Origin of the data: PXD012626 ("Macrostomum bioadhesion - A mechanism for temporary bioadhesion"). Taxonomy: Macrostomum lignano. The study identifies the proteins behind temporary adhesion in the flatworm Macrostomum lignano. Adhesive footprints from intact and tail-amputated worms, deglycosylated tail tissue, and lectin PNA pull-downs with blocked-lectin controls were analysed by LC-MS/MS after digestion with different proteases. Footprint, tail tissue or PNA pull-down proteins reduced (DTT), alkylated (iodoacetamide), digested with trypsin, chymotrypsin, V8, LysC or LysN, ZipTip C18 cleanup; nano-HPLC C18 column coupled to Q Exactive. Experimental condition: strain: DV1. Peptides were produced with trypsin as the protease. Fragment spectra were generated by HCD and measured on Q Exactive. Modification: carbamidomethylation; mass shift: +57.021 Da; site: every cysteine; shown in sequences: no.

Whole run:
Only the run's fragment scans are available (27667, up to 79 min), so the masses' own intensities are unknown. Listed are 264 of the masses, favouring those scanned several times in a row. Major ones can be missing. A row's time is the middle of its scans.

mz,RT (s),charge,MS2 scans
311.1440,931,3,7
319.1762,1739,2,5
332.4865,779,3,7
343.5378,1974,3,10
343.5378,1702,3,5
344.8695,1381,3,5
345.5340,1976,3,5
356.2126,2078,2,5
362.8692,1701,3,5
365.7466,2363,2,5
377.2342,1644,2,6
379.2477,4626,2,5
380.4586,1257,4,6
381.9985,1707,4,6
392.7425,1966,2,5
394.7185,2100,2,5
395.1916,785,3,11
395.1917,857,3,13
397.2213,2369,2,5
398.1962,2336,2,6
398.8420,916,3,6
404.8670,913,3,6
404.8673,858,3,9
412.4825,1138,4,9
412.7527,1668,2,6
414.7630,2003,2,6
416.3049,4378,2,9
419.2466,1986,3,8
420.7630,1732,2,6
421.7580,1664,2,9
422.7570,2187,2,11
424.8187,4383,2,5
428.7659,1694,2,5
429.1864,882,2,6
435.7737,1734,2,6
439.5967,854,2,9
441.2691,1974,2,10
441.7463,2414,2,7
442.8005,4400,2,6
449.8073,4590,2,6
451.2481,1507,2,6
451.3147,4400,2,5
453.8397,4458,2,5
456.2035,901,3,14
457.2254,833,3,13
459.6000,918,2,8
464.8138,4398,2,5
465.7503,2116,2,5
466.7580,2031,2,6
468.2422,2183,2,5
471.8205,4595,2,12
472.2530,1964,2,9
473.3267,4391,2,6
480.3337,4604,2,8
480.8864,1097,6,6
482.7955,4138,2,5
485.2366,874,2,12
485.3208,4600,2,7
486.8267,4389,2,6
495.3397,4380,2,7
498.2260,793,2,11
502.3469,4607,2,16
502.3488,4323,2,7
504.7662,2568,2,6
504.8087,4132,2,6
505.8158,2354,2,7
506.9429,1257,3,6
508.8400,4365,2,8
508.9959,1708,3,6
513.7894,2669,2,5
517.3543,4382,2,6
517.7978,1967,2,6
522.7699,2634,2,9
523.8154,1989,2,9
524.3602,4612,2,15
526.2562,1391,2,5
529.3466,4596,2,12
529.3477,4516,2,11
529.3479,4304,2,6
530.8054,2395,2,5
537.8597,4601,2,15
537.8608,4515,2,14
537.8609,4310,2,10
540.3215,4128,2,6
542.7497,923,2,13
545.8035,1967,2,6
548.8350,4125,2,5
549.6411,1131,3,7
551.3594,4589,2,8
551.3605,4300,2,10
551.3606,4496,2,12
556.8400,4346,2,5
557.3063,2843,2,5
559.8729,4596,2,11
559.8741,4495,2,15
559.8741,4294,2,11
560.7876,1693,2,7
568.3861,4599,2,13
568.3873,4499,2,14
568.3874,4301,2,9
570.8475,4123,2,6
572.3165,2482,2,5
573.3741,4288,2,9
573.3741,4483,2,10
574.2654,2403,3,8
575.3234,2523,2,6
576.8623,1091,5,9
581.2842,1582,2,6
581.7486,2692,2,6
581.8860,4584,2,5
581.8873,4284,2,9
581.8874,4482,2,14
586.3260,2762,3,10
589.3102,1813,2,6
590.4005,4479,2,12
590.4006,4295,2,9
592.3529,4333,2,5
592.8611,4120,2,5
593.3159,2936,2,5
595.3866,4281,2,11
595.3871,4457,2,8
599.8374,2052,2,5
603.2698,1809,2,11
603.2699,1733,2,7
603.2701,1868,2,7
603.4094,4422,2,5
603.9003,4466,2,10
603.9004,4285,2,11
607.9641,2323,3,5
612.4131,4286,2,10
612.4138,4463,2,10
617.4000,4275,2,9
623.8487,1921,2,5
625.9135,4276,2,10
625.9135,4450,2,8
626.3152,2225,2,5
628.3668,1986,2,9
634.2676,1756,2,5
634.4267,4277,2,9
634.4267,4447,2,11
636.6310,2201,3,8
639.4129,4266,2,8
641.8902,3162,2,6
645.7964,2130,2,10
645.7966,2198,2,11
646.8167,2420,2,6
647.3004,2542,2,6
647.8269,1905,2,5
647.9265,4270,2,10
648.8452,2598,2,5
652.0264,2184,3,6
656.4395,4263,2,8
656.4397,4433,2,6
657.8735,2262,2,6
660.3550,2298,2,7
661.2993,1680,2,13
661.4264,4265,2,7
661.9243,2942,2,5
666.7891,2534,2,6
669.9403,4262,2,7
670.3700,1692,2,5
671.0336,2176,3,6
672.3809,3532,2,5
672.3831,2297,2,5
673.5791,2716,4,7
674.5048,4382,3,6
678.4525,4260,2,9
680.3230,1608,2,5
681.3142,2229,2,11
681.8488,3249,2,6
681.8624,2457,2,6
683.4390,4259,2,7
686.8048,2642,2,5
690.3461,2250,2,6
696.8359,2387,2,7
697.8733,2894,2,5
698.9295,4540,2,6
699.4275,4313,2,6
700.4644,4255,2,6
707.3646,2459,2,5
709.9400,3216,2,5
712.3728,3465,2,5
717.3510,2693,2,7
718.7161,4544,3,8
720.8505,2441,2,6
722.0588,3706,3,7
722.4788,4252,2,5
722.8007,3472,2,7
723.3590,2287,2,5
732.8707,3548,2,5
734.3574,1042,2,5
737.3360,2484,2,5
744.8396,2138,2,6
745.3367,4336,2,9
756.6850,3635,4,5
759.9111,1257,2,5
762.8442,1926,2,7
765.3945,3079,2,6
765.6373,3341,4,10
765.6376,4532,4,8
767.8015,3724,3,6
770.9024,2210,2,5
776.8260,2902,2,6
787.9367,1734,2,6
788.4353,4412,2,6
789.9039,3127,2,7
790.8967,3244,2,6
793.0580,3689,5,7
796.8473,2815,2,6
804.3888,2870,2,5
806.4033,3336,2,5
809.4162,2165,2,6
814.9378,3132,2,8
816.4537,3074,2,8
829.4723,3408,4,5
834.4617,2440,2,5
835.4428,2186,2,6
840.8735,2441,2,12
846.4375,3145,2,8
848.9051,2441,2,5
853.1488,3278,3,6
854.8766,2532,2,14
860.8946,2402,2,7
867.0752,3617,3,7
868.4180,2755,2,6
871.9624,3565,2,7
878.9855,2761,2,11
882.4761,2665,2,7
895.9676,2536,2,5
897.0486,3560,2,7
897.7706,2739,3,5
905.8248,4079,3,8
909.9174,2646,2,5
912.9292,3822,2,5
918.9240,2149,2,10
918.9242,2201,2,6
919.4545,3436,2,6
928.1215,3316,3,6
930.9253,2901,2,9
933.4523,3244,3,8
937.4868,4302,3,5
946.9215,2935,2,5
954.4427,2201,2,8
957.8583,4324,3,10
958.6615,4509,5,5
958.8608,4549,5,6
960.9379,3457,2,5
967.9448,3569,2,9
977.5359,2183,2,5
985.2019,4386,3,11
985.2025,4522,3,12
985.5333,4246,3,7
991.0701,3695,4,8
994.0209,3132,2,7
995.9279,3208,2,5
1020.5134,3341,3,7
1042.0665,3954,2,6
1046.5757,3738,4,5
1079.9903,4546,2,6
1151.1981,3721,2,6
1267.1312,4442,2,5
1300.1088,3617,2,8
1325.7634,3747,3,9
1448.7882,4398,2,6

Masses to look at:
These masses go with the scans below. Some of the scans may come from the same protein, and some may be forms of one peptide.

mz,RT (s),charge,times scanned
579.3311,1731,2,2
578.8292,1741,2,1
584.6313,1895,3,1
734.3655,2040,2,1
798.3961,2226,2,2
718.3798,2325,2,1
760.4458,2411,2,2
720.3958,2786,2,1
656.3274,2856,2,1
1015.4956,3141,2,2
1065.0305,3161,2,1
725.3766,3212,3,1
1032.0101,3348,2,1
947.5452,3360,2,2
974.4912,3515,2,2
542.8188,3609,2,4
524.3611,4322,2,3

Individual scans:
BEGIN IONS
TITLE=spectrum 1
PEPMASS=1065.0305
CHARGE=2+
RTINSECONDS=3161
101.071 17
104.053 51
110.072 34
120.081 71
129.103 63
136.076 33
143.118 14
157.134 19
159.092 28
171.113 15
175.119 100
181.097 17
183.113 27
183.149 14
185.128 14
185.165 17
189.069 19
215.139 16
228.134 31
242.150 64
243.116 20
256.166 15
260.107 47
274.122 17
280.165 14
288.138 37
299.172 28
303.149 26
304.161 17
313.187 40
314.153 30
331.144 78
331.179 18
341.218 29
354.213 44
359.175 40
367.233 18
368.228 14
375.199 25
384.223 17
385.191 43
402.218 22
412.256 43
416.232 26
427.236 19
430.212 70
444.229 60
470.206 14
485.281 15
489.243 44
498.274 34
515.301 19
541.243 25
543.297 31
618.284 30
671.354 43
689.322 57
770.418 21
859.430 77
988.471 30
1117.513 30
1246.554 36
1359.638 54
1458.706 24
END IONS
Candidate: VGMAALQVLEEEGLAENAER
Chance of being right: 0.99
Protein: Ornithine aminotransferase (BOX15_Mlig010577g1, A0A267EC70)
What each peak is: y1 = 175.119, y2 = 304.161, y3 = 375.199, y4 = 489.243, y5 = 618.284, y6 = 689.322, y8 = 859.430, y9 = 988.471, y10 = 1117.513, y11 = 1246.554, y12 = 1359.638, y13 = 1458.706, b3 = 288.138, b4 = 359.175, b5 = 430.212, b6 = 543.297, b7 = 671.354, b8 = 770.418, a2 = 129.103, a4 = 331.179, a5 = 402.218, a6 = 515.301, int(GL-28) = 143.118, int(AL-28) = 157.134, int(GL) = 171.113, int(AL) = 185.128, int(GM) = 189.069, int(QV) = 228.134, int(LQ) = 242.150, int(AAL) = 256.166, int(GMA) = 260.107, int(MAA) = 274.122, int(ALQ) = 313.187, int(GMAA) = 331.144, int(LQV) = 341.218, int(AALQ) = 384.223, int(ALQV) = 412.256, Q immonium = 101.071, M immonium = 104.053

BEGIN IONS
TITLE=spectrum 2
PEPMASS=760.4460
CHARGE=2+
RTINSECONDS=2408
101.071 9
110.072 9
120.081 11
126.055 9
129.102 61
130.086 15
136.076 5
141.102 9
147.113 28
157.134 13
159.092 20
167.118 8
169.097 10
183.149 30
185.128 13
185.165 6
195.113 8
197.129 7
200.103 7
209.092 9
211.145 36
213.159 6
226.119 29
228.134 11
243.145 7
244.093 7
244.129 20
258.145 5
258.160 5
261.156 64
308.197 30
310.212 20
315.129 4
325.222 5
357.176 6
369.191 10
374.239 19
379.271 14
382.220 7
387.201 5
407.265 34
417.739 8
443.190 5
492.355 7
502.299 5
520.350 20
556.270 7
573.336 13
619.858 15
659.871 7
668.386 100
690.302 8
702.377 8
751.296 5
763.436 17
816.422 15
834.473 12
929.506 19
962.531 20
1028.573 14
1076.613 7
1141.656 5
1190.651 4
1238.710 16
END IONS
Candidate: LAPPLVINEAQINK
Chance of being right: 0.99
Protein: Ornithine aminotransferase (BOX15_Mlig010577g1, A0A267EC70)
What each peak is: y1 = 147.113, y2 = 261.156, y3 = 374.239, y4 = 502.299, y5 = 573.336, y6 = 702.377, y7 = 816.422, y8 = 929.506, y9 = 1028.573, y10 = 1141.656, y11 = 1238.710, y11(2+) = 619.858, y12(2+) = 668.386, b2 = 185.128, y1-18 = 129.102, y1-17 = 130.086, y2-18 = 243.145, y2-17 = 244.129, y12-17(2+) = 659.871, b2-18 = 167.118, a2 = 157.134, int(AP-28) = 141.102, int(AP) = 169.097, int(PL-28) = 183.149, int(LV-28) = 185.165, int(PP) = 195.113, int(AQ) = 200.103, int(PL) = 211.145, int(LV) = 213.159, int(IN) = 228.134, int(NE) = 244.093, int(PPL) = 308.197, int(PLV) = 310.212, int(NEA) = 315.129, int(INE) = 357.176, int(PPLV) = 407.265, int(NEAQ) = 443.190, int(PPLVI) = 520.350, Q immonium = 101.071

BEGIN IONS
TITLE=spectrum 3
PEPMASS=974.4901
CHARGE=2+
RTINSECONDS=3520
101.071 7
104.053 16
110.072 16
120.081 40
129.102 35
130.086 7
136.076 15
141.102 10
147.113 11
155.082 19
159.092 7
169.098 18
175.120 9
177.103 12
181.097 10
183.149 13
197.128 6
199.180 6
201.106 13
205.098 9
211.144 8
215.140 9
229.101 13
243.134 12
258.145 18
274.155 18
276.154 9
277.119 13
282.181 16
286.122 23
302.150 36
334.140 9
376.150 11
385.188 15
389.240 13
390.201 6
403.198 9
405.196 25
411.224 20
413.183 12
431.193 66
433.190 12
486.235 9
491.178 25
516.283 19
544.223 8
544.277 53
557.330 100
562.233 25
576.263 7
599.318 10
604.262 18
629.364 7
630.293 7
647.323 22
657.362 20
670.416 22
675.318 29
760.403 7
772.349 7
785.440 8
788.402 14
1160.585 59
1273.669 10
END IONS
Candidate: MPGFEIIPYDDLPALEK
Chance of being right: 0.99
Protein: Ornithine aminotransferase (BOX15_Mlig010577g1, A0A267EC70)
What each peak is: y1 = 147.113, y2 = 276.154, y3 = 389.240, y5 = 557.330, y6 = 670.416, y7 = 785.440, y10 = 1160.585, y11 = 1273.669, b2 = 229.101, b3 = 286.122, b4 = 433.190, b5 = 562.233, b6 = 675.318, b7 = 788.402, y1-18 = 129.102, y1-17 = 130.086, y2-18 = 258.145, b5-18 = 544.223, a2 = 201.106, a4 = 405.196, a6 = 647.323, a7 = 760.403, int(PA-28) = 141.102, int(PG) = 155.082, int(PA) = 169.098, int(GF-28) = 177.103, int(IP-28) = 183.149, int(GF) = 205.098, int(IP) = 211.144, int(EI-28) = 215.140, int(EI) = 243.134, int(FE) = 277.119, int(LPA) = 282.181, int(PGF) = 302.150, int(GFE) = 334.140, int(PYD) = 376.150, int(FEI) = 390.201, int(PALE) = 411.224, int(PGFE) = 431.193, int(PYDD) = 491.178, int(PGFEI) = 544.277, int(PYDDL) = 604.262, int(PGFEII) = 657.362, M immonium = 104.053, F immonium = 120.081, Y immonium = 136.076

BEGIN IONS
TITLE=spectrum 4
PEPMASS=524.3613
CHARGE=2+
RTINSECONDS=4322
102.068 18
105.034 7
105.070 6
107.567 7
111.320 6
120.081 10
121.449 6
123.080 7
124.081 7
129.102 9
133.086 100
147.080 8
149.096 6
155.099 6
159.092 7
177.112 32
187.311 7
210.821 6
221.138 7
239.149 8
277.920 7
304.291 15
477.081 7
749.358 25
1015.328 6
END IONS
Candidate: unknown

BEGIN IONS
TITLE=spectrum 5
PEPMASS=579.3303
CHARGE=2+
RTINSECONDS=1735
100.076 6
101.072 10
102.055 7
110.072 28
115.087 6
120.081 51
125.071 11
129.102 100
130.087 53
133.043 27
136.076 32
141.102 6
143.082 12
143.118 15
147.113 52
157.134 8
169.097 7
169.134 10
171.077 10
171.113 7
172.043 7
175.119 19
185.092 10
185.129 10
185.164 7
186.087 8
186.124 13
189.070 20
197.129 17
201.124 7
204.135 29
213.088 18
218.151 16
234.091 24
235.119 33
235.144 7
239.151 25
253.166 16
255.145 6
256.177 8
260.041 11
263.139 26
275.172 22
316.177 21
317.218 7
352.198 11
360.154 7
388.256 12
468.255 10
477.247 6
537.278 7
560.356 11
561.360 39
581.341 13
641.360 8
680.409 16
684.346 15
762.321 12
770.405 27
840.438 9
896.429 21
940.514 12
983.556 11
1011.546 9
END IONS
Candidate: VRPDLVCLGK isolated at M+1
Chance of being right: 0.99
Protein: Ornithine aminotransferase (BOX15_Mlig010577g1, A0A267EC70)
What each peak is: y1 = 147.113, y2 = 204.135, y3 = 317.218, y4 = 477.247, b2 = 256.177, b4 = 468.255, b5 = 581.341, b6 = 680.409, b7 = 840.438, y1-18 = 129.102, y1-17 = 130.087, y2-18 = 186.124, b2-17 = 239.151, C(cam) immonium = 133.043

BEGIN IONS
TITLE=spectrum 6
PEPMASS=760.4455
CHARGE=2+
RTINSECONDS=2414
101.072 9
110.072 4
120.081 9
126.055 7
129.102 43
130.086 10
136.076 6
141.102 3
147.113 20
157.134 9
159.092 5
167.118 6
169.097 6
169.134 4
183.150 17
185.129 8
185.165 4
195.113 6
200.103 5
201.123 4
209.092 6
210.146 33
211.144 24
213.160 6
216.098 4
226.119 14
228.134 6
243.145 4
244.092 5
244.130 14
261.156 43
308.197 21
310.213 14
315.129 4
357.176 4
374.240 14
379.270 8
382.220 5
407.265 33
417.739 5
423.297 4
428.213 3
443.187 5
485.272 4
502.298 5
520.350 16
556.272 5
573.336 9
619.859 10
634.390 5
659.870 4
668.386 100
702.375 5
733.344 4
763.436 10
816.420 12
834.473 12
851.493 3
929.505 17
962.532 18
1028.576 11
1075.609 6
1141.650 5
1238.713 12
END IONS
The same precursor as scan 2 and at about the same time. Recurring here: that scan's y6, y7, y8, y9, y10, y11, y11(2+) and y12(2+).
Candidate: LAPPLVINEAQINK
Chance of being right: 0.99
Protein: Ornithine aminotransferase (BOX15_Mlig010577g1, A0A267EC70)
What each peak is: y1 = 147.113, y2 = 261.156, y3 = 374.240, y4 = 502.298, y5 = 573.336, y6 = 702.375, y7 = 816.420, y8 = 929.505, y9 = 1028.576, y10 = 1141.650, y11 = 1238.713, y11(2+) = 619.859, y12(2+) = 668.386, b2 = 185.129, y1-18 = 129.102, y1-17 = 130.086, y2-18 = 243.145, y2-17 = 244.130, y4-17 = 485.272, y12-17(2+) = 659.870, b2-18 = 167.118, a2 = 157.134, int(AP-28) = 141.102, int(AP) = 169.097, int(PL-28) = 183.150, int(LV-28) = 185.165, int(PP) = 195.113, int(AQ) = 200.103, int(PL) = 211.144, int(LV) = 213.160, int(NE-28) = 216.098, int(IN) = 228.134, int(NE) = 244.092, int(PPL) = 308.197, int(PLV) = 310.213, int(NEA) = 315.129, int(INE) = 357.176, int(PPLV) = 407.265, int(PLVI) = 423.297, int(INEA) = 428.213, int(NEAQ) = 443.187, int(PPLVI) = 520.350, int(PPLVIN) = 634.390, Q immonium = 101.072

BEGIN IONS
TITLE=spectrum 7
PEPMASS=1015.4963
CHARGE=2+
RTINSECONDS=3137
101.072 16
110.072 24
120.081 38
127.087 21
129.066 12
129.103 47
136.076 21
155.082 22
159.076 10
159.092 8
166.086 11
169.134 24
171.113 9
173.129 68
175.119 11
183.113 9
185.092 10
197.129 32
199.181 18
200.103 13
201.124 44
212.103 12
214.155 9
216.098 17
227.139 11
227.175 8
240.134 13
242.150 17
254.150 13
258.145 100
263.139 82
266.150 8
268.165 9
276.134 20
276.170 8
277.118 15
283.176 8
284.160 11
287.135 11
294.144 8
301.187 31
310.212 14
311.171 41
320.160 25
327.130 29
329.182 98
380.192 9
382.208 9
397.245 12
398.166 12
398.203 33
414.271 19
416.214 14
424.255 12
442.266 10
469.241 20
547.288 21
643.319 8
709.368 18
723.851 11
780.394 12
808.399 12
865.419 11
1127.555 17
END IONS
Candidate: SLGAISASTDPSSFKNFGPF
Chance of being right: 0.90
Protein: Ornithine aminotransferase (BOX15_Mlig010577g1, A0A267EC70)
What each peak is: y1 = 166.086, y2 = 263.139, y3 = 320.160, y6 = 709.368, y10 = 1127.555, b2 = 201.124, b3 = 258.145, b4 = 329.182, b5 = 442.266, b2-18 = 183.113, b3-18 = 240.134, b4-18 = 311.171, b5-18 = 424.255, a2 = 173.129, a4 = 301.187, a5 = 414.271, int(GA-28) = 101.072, int(GP-28) = 127.087, int(GA) = 129.066, int(GP) = 155.082, int(SA) = 159.076, int(LG) = 171.113, int(PS) = 185.092, int(LGA) = 242.150, int(FK) = 276.170, int(PSSFK) = 547.288, F immonium = 120.081

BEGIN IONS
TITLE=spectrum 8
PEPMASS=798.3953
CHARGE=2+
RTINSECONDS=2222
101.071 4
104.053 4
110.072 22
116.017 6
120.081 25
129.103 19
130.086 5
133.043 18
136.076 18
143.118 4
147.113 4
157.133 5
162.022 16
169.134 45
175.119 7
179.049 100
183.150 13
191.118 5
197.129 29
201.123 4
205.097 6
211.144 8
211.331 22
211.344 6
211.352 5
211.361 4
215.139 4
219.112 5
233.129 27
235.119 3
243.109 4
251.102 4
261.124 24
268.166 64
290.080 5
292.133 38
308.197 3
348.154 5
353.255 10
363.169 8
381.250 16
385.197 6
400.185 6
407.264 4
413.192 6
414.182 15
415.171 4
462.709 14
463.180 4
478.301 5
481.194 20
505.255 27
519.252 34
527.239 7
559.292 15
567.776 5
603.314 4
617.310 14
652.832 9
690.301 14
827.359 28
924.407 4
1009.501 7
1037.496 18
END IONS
Candidate: FGAHNYHPLPVALC
Chance of being right: 0.99
Protein: Ornithine aminotransferase (BOX15_Mlig010577g1, A0A267EC70)
What each peak is: y1 = 179.049, y2 = 292.133, y3 = 363.169, y5 = 559.292, b2 = 205.097, b4 = 413.192, b5 = 527.239, b6 = 690.301, b7 = 827.359, b7(2+) = 414.182, b8 = 924.407, b8(2+) = 462.709, b9 = 1037.496, b9(2+) = 519.252, b10(2+) = 567.776, b11(2+) = 617.310, b12(2+) = 652.832, a4 = 385.197, a9 = 1009.501, int(PV-28) = 169.134, int(PL-28) = 183.150, int(PV) = 197.129, int(PL) = 211.144, int(HP) = 235.119, int(PVA) = 268.166, int(PLP) = 308.197, int(LPVA) = 381.250, int(PLPV) = 407.264, int(HNY) = 415.171, int(PLPVA) = 478.301, H immonium = 110.072, F immonium = 120.081, C(cam) immonium = 133.043, Y immonium = 136.076

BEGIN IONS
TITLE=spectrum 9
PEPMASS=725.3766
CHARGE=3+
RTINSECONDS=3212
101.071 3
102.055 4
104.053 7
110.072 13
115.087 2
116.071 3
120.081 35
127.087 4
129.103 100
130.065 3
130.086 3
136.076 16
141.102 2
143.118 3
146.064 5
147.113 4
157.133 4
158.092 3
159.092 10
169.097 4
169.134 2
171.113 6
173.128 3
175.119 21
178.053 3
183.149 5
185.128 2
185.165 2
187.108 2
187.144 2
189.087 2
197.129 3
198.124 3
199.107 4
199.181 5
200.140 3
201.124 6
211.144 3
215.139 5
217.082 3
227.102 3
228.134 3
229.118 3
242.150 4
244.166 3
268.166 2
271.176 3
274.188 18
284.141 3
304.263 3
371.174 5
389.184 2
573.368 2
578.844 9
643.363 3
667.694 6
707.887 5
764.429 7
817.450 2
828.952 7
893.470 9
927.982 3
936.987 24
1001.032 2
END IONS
Candidate: [Acetyl]-MKSEEIEEARENIATLLR
Chance of being right: 0.99
Protein: Eukaryotic translation initiation factor 3 subunit K (A0A1I8IR23)
What each peak is: y1 = 175.119, y5 = 573.368, y10(2+) = 578.844, y11(2+) = 643.363, y12(2+) = 707.887, y13(2+) = 764.429, y14(2+) = 828.952, y15(2+) = 893.470, y16(2+) = 936.987, y17(2+) = 1001.032, y17(3+) = 667.694, b3 = 389.184, y1-17 = 158.092, y2-17 = 271.176, y16-18(2+) = 927.982, b2-18 = 284.141, b3-18 = 371.174, a1 = 146.064, E immonium = 102.055, M immonium = 104.053

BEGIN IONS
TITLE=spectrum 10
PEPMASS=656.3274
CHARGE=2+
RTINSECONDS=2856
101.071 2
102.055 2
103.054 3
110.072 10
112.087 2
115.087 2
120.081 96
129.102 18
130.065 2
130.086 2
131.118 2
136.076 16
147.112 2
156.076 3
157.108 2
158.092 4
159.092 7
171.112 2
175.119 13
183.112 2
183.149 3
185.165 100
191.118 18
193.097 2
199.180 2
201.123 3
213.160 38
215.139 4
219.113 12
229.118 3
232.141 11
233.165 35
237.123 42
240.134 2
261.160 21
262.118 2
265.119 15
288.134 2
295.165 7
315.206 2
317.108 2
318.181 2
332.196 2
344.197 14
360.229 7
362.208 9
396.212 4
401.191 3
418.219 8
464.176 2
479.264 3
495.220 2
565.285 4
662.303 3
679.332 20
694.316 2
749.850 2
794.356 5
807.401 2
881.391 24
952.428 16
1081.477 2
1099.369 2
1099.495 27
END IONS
Candidate: VIFASDNFWGR
Chance of being right: 0.99
Protein: Ornithine aminotransferase (BOX15_Mlig010577g1, A0A267EC70)
What each peak is: y1 = 175.119, y2 = 232.141, y3 = 418.219, y4 = 565.285, y5 = 679.332, y6 = 794.356, y7 = 881.391, y8 = 952.428, y9 = 1099.495, b2 = 213.160, b3 = 360.229, y1-18 = 157.108, y1-17 = 158.092, y3-17 = 401.191, y5-17 = 662.303, y9-18 = 1081.477, a2 = 185.165, int(FA-28) = 191.118, int(FA) = 219.113, int(IF-28) = 233.165, int(IF) = 261.160, int(NF) = 262.118, int(SDN) = 317.108, int(IFA) = 332.196, int(SDNF) = 464.176, R-17 immonium = 112.087, F immonium = 120.081, W immonium = 159.092

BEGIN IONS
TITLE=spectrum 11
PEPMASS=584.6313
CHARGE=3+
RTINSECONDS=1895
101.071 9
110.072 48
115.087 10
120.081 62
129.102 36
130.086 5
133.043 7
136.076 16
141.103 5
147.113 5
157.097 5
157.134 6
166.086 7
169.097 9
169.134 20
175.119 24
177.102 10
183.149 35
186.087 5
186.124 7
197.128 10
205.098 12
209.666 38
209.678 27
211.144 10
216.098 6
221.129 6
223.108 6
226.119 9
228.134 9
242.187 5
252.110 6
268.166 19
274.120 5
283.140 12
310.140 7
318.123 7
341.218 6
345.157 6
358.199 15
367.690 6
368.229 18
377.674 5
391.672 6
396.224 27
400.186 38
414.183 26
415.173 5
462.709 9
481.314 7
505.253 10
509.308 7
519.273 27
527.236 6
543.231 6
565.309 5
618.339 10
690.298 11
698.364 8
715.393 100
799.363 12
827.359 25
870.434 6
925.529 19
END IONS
Compared with scan 8, this peptide measures about 156.10 Da heavier. The peaks in common include that scan's b2, b5, b6, b7, b7(2+) and b8(2+). Shifted by that mass: scan 8's y3 to 519.273 (y4 here), y5 to 715.393 (y6 here).
Candidate: FGAHNYHPLPVALCR
Chance of being right: 0.99
Protein: Ornithine aminotransferase (BOX15_Mlig010577g1, A0A267EC70)
What each peak is: y1 = 175.119, y4 = 519.273, y5 = 618.339, y6 = 715.393, y6(2+) = 358.199, y8 = 925.529, b2 = 205.098, b5 = 527.236, b6 = 690.298, b7 = 827.359, b7(2+) = 414.183, b8(2+) = 462.709, y2-17 = 318.123, y6-17 = 698.364, a2 = 177.102, a7 = 799.363, int(PV-28) = 169.134, int(PL-28) = 183.149, int(PV) = 197.128, int(PL) = 211.144, int(HN) = 252.110, int(PVA) = 268.166, int(LC) = 274.120, int(ALC) = 345.157, int(HNY) = 415.173, H immonium = 110.072, F immonium = 120.081, C(cam) immonium = 133.043, Y immonium = 136.076

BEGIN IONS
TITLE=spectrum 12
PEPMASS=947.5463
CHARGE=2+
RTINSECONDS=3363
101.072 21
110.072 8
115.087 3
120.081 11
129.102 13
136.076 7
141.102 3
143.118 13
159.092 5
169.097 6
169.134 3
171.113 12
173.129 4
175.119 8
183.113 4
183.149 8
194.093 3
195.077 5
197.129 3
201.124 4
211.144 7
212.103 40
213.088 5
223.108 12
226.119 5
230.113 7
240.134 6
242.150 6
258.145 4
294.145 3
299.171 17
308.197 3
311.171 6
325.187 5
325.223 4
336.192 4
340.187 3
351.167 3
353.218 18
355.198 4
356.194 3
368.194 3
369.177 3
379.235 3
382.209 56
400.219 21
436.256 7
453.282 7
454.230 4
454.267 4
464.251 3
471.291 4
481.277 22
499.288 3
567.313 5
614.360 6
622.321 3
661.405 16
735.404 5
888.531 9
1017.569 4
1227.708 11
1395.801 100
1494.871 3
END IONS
Candidate: GLQTVPAPLENIPLYIR
Chance of being right: 0.99
Protein: P-type domain-containing protein (A0A1I8GC85)
What each peak is: y1 = 175.119, y5 = 661.405, y7 = 888.531, y8 = 1017.569, y10 = 1227.708, y10(2+) = 614.360, y12 = 1395.801, y13 = 1494.871, b2 = 171.113, b3 = 299.171, b4 = 400.219, b5 = 499.288, b4-18 = 382.209, b5-18 = 481.277, a2 = 143.118, a5 = 471.291, int(PA-28) = 141.102, int(PA) = 169.097, int(VP-28) = 169.134, int(TV-28) = 173.129, int(TV-18) = 183.113, int(PL-28) = 183.149, int(VP) = 197.129, int(TV) = 201.124, int(PL) = 211.144, int(QT-18) = 212.103, int(QT) = 230.113, int(LQ) = 242.150, int(NIP) = 325.187, int(PLE) = 340.187, int(PAPL) = 379.235, int(PLEN) = 454.230, int(PLENI) = 567.313, int(PAPLEN) = 622.321, Q immonium = 101.072, Y immonium = 136.076

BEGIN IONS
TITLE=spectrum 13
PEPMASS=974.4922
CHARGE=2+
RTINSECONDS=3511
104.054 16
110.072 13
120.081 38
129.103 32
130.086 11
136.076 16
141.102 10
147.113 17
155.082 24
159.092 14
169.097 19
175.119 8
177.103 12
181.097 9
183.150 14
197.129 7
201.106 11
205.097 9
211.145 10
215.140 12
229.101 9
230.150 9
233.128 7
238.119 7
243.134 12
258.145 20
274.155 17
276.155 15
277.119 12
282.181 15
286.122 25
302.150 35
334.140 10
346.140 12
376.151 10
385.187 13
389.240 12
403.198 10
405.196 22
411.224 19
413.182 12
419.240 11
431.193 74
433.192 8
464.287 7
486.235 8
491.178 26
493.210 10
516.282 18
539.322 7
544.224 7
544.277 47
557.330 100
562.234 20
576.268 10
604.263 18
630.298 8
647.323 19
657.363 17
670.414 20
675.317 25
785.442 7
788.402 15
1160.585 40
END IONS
The same precursor as scan 3 and at about the same time. The peaks in common include that scan's b7, y1, y2, y3, y5, y6, y7 and y10.
Candidate: MPGFEIIPYDDLPALEK
Chance of being right: 0.99
Protein: Ornithine aminotransferase (BOX15_Mlig010577g1, A0A267EC70)
What each peak is: y1 = 147.113, y2 = 276.155, y3 = 389.240, y5 = 557.330, y6 = 670.414, y7 = 785.442, y10 = 1160.585, b2 = 229.101, b3 = 286.122, b4 = 433.192, b5 = 562.234, b6 = 675.317, b7 = 788.402, y1-18 = 129.103, y1-17 = 130.086, y2-18 = 258.145, y5-18 = 539.322, b5-18 = 544.224, a2 = 201.106, a4 = 405.196, a6 = 647.323, int(LPA) = 282.181, int(PGF) = 302.150, int(GFE) = 334.140, int(PYD) = 376.151, int(PALE) = 411.224, int(PGFE) = 431.193, int(PYDD) = 491.178, int(PGFEI) = 544.277, int(PYDDL) = 604.263, int(PGFEII) = 657.363, M immonium = 104.054, F immonium = 120.081, Y immonium = 136.076

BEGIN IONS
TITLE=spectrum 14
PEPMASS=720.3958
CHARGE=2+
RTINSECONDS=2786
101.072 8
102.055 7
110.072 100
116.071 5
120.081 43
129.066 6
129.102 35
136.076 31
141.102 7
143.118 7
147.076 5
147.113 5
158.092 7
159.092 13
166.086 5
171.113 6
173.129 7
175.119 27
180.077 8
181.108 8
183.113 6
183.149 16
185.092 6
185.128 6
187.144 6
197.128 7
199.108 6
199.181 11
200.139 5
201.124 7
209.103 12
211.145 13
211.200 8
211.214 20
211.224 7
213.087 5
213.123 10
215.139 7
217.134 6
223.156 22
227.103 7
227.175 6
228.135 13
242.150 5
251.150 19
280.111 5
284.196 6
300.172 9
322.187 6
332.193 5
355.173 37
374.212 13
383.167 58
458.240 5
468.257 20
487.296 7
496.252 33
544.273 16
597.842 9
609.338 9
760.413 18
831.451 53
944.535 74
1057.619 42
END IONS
Candidate: SSAHLLACLLAGAR
Chance of being right: 0.99
Protein: C2H2-type domain-containing protein (BOX15_Mlig020752g1, A0A267GHL4)
What each peak is: y1 = 175.119, y4 = 374.212, y5 = 487.296, y7 = 760.413, y8 = 831.451, y9 = 944.535, y10 = 1057.619, y11(2+) = 597.842, b4 = 383.167, b5 = 496.252, b6 = 609.338, y1-17 = 158.092, a2 = 147.076, a4 = 355.173, a5 = 468.257, int(AG-28) = 101.072, int(AG) = 129.066, int(AH-28) = 181.108, int(LA) = 185.128, int(LL-28) = 199.181, int(AH) = 209.103, int(HL-28) = 223.156, int(LL) = 227.175, int(LAG) = 242.150, int(HL) = 251.150, int(AHL) = 322.187, int(LLAC) = 458.240, H immonium = 110.072

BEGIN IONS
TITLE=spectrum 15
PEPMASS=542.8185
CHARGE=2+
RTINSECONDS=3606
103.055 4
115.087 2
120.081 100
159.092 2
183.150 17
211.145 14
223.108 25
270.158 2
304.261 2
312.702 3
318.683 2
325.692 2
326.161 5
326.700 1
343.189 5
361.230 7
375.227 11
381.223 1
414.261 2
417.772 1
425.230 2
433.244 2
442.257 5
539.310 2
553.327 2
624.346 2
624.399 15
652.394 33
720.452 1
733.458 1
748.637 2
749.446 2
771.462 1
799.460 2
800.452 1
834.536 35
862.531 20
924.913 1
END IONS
Candidate: WRVPLPLFG
Chance of being right: 0.99
Protein: P-type domain-containing protein (A0A1I8GC85)
What each peak is: y2 = 223.108, y4 = 433.244, b2 = 343.189, b3 = 442.257, b4 = 539.310, b4(2+) = 270.158, b5 = 652.394, b5(2+) = 326.700, b6 = 749.446, b6(2+) = 375.227, b7 = 862.531, b2-17 = 326.161, b3-17 = 425.230, a3 = 414.261, a5 = 624.399, a7 = 834.536, int(PL-28) = 183.150, int(PL) = 211.145, F immonium = 120.081, W immonium = 159.092

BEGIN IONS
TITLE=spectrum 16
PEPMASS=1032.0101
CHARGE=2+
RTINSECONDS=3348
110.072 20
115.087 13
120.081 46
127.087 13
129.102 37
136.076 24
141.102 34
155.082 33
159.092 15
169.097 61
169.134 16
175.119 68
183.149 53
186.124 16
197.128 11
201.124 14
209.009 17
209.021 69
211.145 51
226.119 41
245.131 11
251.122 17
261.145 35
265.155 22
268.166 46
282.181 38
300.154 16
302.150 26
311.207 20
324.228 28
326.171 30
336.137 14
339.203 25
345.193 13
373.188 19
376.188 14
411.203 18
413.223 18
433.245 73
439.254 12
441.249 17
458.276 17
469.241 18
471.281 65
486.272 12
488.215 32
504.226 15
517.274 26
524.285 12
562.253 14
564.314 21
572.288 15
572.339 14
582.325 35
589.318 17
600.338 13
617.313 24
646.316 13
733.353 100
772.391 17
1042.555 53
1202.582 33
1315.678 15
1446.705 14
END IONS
Candidate: MFGPALMICPVTVEGAVDR
Chance of being right: 0.99
Protein: P-type domain-containing protein (A0A1I8GC85)
What each peak is: y1 = 175.119, y5 = 517.274, y6 = 646.316, y10 = 1042.555, y11 = 1202.582, y12 = 1315.678, y13 = 1446.705, b3 = 336.137, b5 = 504.226, b6 = 617.313, a2 = 251.122, a6 = 589.318, F immonium = 120.081

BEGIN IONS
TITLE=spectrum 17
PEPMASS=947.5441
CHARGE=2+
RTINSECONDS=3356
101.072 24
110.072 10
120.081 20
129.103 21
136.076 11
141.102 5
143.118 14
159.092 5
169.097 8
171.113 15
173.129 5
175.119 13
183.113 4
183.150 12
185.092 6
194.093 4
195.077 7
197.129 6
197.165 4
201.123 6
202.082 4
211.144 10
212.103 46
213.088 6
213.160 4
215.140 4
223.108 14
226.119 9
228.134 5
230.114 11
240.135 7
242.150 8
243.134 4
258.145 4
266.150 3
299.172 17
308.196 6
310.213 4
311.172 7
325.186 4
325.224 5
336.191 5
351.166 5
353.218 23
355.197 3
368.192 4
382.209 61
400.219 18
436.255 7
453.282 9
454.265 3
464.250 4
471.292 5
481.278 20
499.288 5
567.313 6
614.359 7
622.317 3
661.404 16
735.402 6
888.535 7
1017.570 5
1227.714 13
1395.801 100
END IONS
Same precursor as scan 12 and at about the same time. Shared peaks include scan 12's b5, y1, y5, y7, y8, y10, y10(2+) and y12.
Candidate: GLQTVPAPLENIPLYIR
Chance of being right: 0.99
Protein: P-type domain-containing protein (A0A1I8GC85)
What each peak is: y1 = 175.119, y5 = 661.404, y7 = 888.535, y8 = 1017.570, y10 = 1227.714, y10(2+) = 614.359, y12 = 1395.801, b2 = 171.113, b3 = 299.172, b4 = 400.219, b5 = 499.288, b4-18 = 382.209, b5-18 = 481.278, a2 = 143.118, a5 = 471.292, int(PA-28) = 141.102, int(PA) = 169.097, int(TV-28) = 173.129, int(TV-18) = 183.113, int(PL-28) = 183.150, int(VP) = 197.129, int(TV) = 201.123, int(PL) = 211.144, int(QT-18) = 212.103, int(LE-28) = 215.140, int(NI) = 228.134, int(QT) = 230.114, int(LQ) = 242.150, int(LE) = 243.134, int(PAP) = 266.150, int(NIP) = 325.186, int(PLENI) = 567.313, int(PAPLEN) = 622.317, Q immonium = 101.072, Y immonium = 136.076

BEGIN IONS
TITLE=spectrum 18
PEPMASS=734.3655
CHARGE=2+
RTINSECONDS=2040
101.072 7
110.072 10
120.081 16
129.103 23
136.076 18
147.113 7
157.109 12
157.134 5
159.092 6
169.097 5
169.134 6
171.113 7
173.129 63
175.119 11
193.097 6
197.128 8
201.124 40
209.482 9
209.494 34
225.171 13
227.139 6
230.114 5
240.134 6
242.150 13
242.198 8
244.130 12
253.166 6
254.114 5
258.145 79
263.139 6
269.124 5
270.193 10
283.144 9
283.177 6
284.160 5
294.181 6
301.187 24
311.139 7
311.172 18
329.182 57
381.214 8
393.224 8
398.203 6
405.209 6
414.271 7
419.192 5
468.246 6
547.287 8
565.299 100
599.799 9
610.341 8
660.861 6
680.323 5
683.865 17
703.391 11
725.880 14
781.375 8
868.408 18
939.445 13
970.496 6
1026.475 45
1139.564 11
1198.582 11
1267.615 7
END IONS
Relative to scan 7, the neutral mass is about 562.26 Da lighter. Recurring here: that scan's b2, b3 and b4. Shifted by that mass: scan 7's y10 to 565.299 (y5 here).
Candidate: SLGAISASTDPSSFK
Chance of being right: 0.90
Protein: Ornithine aminotransferase (BOX15_Mlig010577g1, A0A267EC70)
What each peak is: y1 = 147.113, y2 = 294.181, y3 = 381.214, y4 = 468.246, y5 = 565.299, y6 = 680.323, y7 = 781.375, y8 = 868.408, y9 = 939.445, y10 = 1026.475, y11 = 1139.564, y13 = 1267.615, b2 = 201.124, b3 = 258.145, b4 = 329.182, y1-18 = 129.103, y5-18 = 547.287, b3-18 = 240.134, b4-18 = 311.172, a2 = 173.129, a4 = 301.187, int(LG) = 171.113, int(LGA) = 242.150, int(PSSF) = 419.192, F immonium = 120.081

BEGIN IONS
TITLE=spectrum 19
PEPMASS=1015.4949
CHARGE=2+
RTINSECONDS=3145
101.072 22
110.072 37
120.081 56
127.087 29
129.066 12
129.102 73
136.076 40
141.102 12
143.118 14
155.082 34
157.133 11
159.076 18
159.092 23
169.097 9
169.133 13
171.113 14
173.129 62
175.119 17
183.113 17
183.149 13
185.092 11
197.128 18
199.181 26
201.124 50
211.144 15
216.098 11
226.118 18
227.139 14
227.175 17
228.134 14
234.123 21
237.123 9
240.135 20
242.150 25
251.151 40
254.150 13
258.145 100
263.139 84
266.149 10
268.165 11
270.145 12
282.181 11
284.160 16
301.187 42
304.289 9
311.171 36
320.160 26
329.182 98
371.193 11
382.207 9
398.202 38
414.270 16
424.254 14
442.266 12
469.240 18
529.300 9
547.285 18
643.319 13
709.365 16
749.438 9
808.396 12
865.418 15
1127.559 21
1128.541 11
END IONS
The same precursor as scan 7 and at about the same time. The peaks in common include that scan's b2, b3, b4, b5, y2, y3, y6 and y10.
Candidate: SLGAISASTDPSSFKNFGPF
Chance of being right: 0.90
Protein: Ornithine aminotransferase (BOX15_Mlig010577g1, A0A267EC70)
What each peak is: y2 = 263.139, y3 = 320.160, y6 = 709.365, y10 = 1127.559, b2 = 201.124, b3 = 258.145, b4 = 329.182, b5 = 442.266, b6 = 529.300, b2-18 = 183.113, b3-18 = 240.135, b4-18 = 311.171, b5-18 = 424.254, a2 = 173.129, a4 = 301.187, a5 = 414.270, int(GA-28) = 101.072, int(GP-28) = 127.087, int(GA) = 129.066, int(LG-28) = 143.118, int(GP) = 155.082, int(SA) = 159.076, int(LG) = 171.113, int(PS) = 185.092, int(LGA) = 242.150, int(PSSFK) = 547.285, F immonium = 120.081

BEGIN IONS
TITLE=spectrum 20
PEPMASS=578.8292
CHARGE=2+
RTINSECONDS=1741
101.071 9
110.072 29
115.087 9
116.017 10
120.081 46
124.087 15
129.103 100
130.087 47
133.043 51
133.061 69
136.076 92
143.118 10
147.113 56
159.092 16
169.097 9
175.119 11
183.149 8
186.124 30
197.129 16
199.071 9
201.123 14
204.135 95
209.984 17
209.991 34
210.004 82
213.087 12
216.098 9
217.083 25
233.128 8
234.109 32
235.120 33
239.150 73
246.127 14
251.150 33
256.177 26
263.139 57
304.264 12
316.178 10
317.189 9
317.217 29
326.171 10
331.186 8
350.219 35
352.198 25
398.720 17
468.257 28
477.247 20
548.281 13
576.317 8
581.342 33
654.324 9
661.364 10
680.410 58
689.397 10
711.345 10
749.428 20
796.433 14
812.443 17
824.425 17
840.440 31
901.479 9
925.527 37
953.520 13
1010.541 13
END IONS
Candidate: VRPDLVCLGK
Chance of being right: 0.99
Protein: Ornithine aminotransferase (BOX15_Mlig010577g1, A0A267EC70)
What each peak is: y1 = 147.113, y2 = 204.135, y3 = 317.217, y4 = 477.247, y5 = 576.317, y6 = 689.397, y8 = 901.479, b2 = 256.177, b4 = 468.257, b5 = 581.342, b6 = 680.410, b7 = 840.440, b8 = 953.520, b9 = 1010.541, y1-18 = 129.103, y1-17 = 130.087, y2-18 = 186.124, b2-17 = 239.150, a7 = 812.443, a8 = 925.527, int(PDL) = 326.171, C(cam) immonium = 133.043

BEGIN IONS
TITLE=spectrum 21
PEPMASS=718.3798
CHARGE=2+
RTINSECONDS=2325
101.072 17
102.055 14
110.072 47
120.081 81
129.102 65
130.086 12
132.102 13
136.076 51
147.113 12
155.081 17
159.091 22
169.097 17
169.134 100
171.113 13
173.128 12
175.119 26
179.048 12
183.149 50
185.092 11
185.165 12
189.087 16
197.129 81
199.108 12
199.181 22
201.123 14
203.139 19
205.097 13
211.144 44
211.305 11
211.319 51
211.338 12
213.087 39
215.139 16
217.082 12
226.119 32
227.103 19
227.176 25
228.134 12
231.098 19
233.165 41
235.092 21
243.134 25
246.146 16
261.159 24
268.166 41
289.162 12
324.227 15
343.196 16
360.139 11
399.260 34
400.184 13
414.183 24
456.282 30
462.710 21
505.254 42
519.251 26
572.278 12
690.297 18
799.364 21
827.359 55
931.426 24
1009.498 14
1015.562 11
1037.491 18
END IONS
Against scan 8, the neutral mass is about 160.03 Da lighter. Recurring here: that scan's b2, b6, b7, b7(2+), b8(2+), b9 and b9(2+). Shifted by that mass: scan 8's y2 to 132.102 (y1 here), y3 to 203.139 (y2 here), y5 to 399.260 (y4 here).
Candidate: FGAHNYHPLPVAL
Chance of being right: 0.99
Protein: Ornithine aminotransferase (BOX15_Mlig010577g1, A0A267EC70)
What each peak is: y1 = 132.102, y2 = 203.139, y4 = 399.260, b2 = 205.097, b6 = 690.297, b7 = 827.359, b7(2+) = 414.183, b8(2+) = 462.710, b9 = 1037.491, b9(2+) = 519.251, a7 = 799.364, a9 = 1009.498, int(PVA) = 268.166, H immonium = 110.072, F immonium = 120.081, Y immonium = 136.076

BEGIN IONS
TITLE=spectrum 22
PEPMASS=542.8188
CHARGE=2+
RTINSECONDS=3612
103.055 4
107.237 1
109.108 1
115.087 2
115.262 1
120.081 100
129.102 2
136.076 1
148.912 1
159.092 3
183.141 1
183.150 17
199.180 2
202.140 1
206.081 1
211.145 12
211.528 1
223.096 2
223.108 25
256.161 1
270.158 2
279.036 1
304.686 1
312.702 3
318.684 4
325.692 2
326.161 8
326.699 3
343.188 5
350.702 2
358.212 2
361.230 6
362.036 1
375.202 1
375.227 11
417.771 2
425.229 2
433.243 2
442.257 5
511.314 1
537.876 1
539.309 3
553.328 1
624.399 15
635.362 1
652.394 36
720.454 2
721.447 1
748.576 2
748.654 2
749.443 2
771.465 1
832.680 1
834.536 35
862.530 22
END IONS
The same precursor as scan 15 and at about the same time. Shared peaks include that scan's b4(2+), b5, b5(2+), b6, b6(2+), b7, y2 and y4.
Candidate: WRVPLPLFG
Chance of being right: 0.98
Protein: P-type domain-containing protein (A0A1I8GC85)
What each peak is: y2 = 223.108, y4 = 433.243, b2 = 343.188, b3 = 442.257, b4 = 539.309, b4(2+) = 270.158, b5 = 652.394, b5(2+) = 326.699, b6 = 749.443, b6(2+) = 375.227, b7 = 862.530, b2-17 = 326.161, b3-17 = 425.229, b5-17 = 635.362, a4 = 511.314, a5 = 624.399, a6 = 721.447, a7 = 834.536, int(PL-28) = 183.150, int(PL) = 211.145, int(PLF) = 358.212, F immonium = 120.081, W immonium = 159.092

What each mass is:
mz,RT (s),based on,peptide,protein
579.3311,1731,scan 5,VRPDLVCLGK isolated at M+1,Ornithine aminotransferase (A0A267EC70)
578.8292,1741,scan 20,VRPDLVCLGK,Ornithine aminotransferase (A0A267EC70)
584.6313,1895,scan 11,FGAHNYHPLPVALCR,Ornithine aminotransferase (A0A267EC70)
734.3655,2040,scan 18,SLGAISASTDPSSFK,Ornithine aminotransferase (A0A267EC70)
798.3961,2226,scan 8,FGAHNYHPLPVALC,Ornithine aminotransferase (A0A267EC70)
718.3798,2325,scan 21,FGAHNYHPLPVAL,Ornithine aminotransferase (A0A267EC70)
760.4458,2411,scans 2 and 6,LAPPLVINEAQINK,Ornithine aminotransferase (A0A267EC70)
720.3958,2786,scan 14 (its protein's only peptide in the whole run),SSAHLLACLLAGAR,C2H2-type domain-containing protein (A0A267GHL4) (rests on one peptide)
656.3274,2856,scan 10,VIFASDNFWGR,Ornithine aminotransferase (A0A267EC70)
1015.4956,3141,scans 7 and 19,SLGAISASTDPSSFKNFGPF,Ornithine aminotransferase (A0A267EC70)
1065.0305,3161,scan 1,VGMAALQVLEEEGLAENAER,Ornithine aminotransferase (A0A267EC70)
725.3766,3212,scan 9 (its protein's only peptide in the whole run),[Acetyl]-MKSEEIEEARENIATLLR,Eukaryotic translation initiation factor 3 subunit K (A0A1I8IR23) (rests on one peptide)
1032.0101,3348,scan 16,MFGPALMICPVTVEGAVDR,P-type domain-containing protein (A0A1I8GC85)
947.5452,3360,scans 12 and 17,GLQTVPAPLENIPLYIR,P-type domain-containing protein (A0A1I8GC85)
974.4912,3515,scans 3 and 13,MPGFEIIPYDDLPALEK,Ornithine aminotransferase (A0A267EC70)
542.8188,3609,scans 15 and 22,WRVPLPLFG,P-type domain-containing protein (A0A1I8GC85)
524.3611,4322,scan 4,"probably an ethoxylated polymer, one of a series 44.026 Da apart in neutral mass",-

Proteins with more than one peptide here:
- Scans 1, 2, 3, 5, 6, 7, 8, 10, 11, 13, 18, 19, 20 and 21: 10 peptides of Ornithine aminotransferase (BOX15_Mlig010577g1, A0A267EC70). These scans cover residues 55-69, 175-222, 288-297, 337-356 and 417-430 of its 444 residues.
- Scans 12, 15, 16, 17 and 22: 3 peptides of P-type domain-containing protein (A0A1I8GC85). These scans cover residues 140-148, 715-733 and 758-774 of its 906 residues.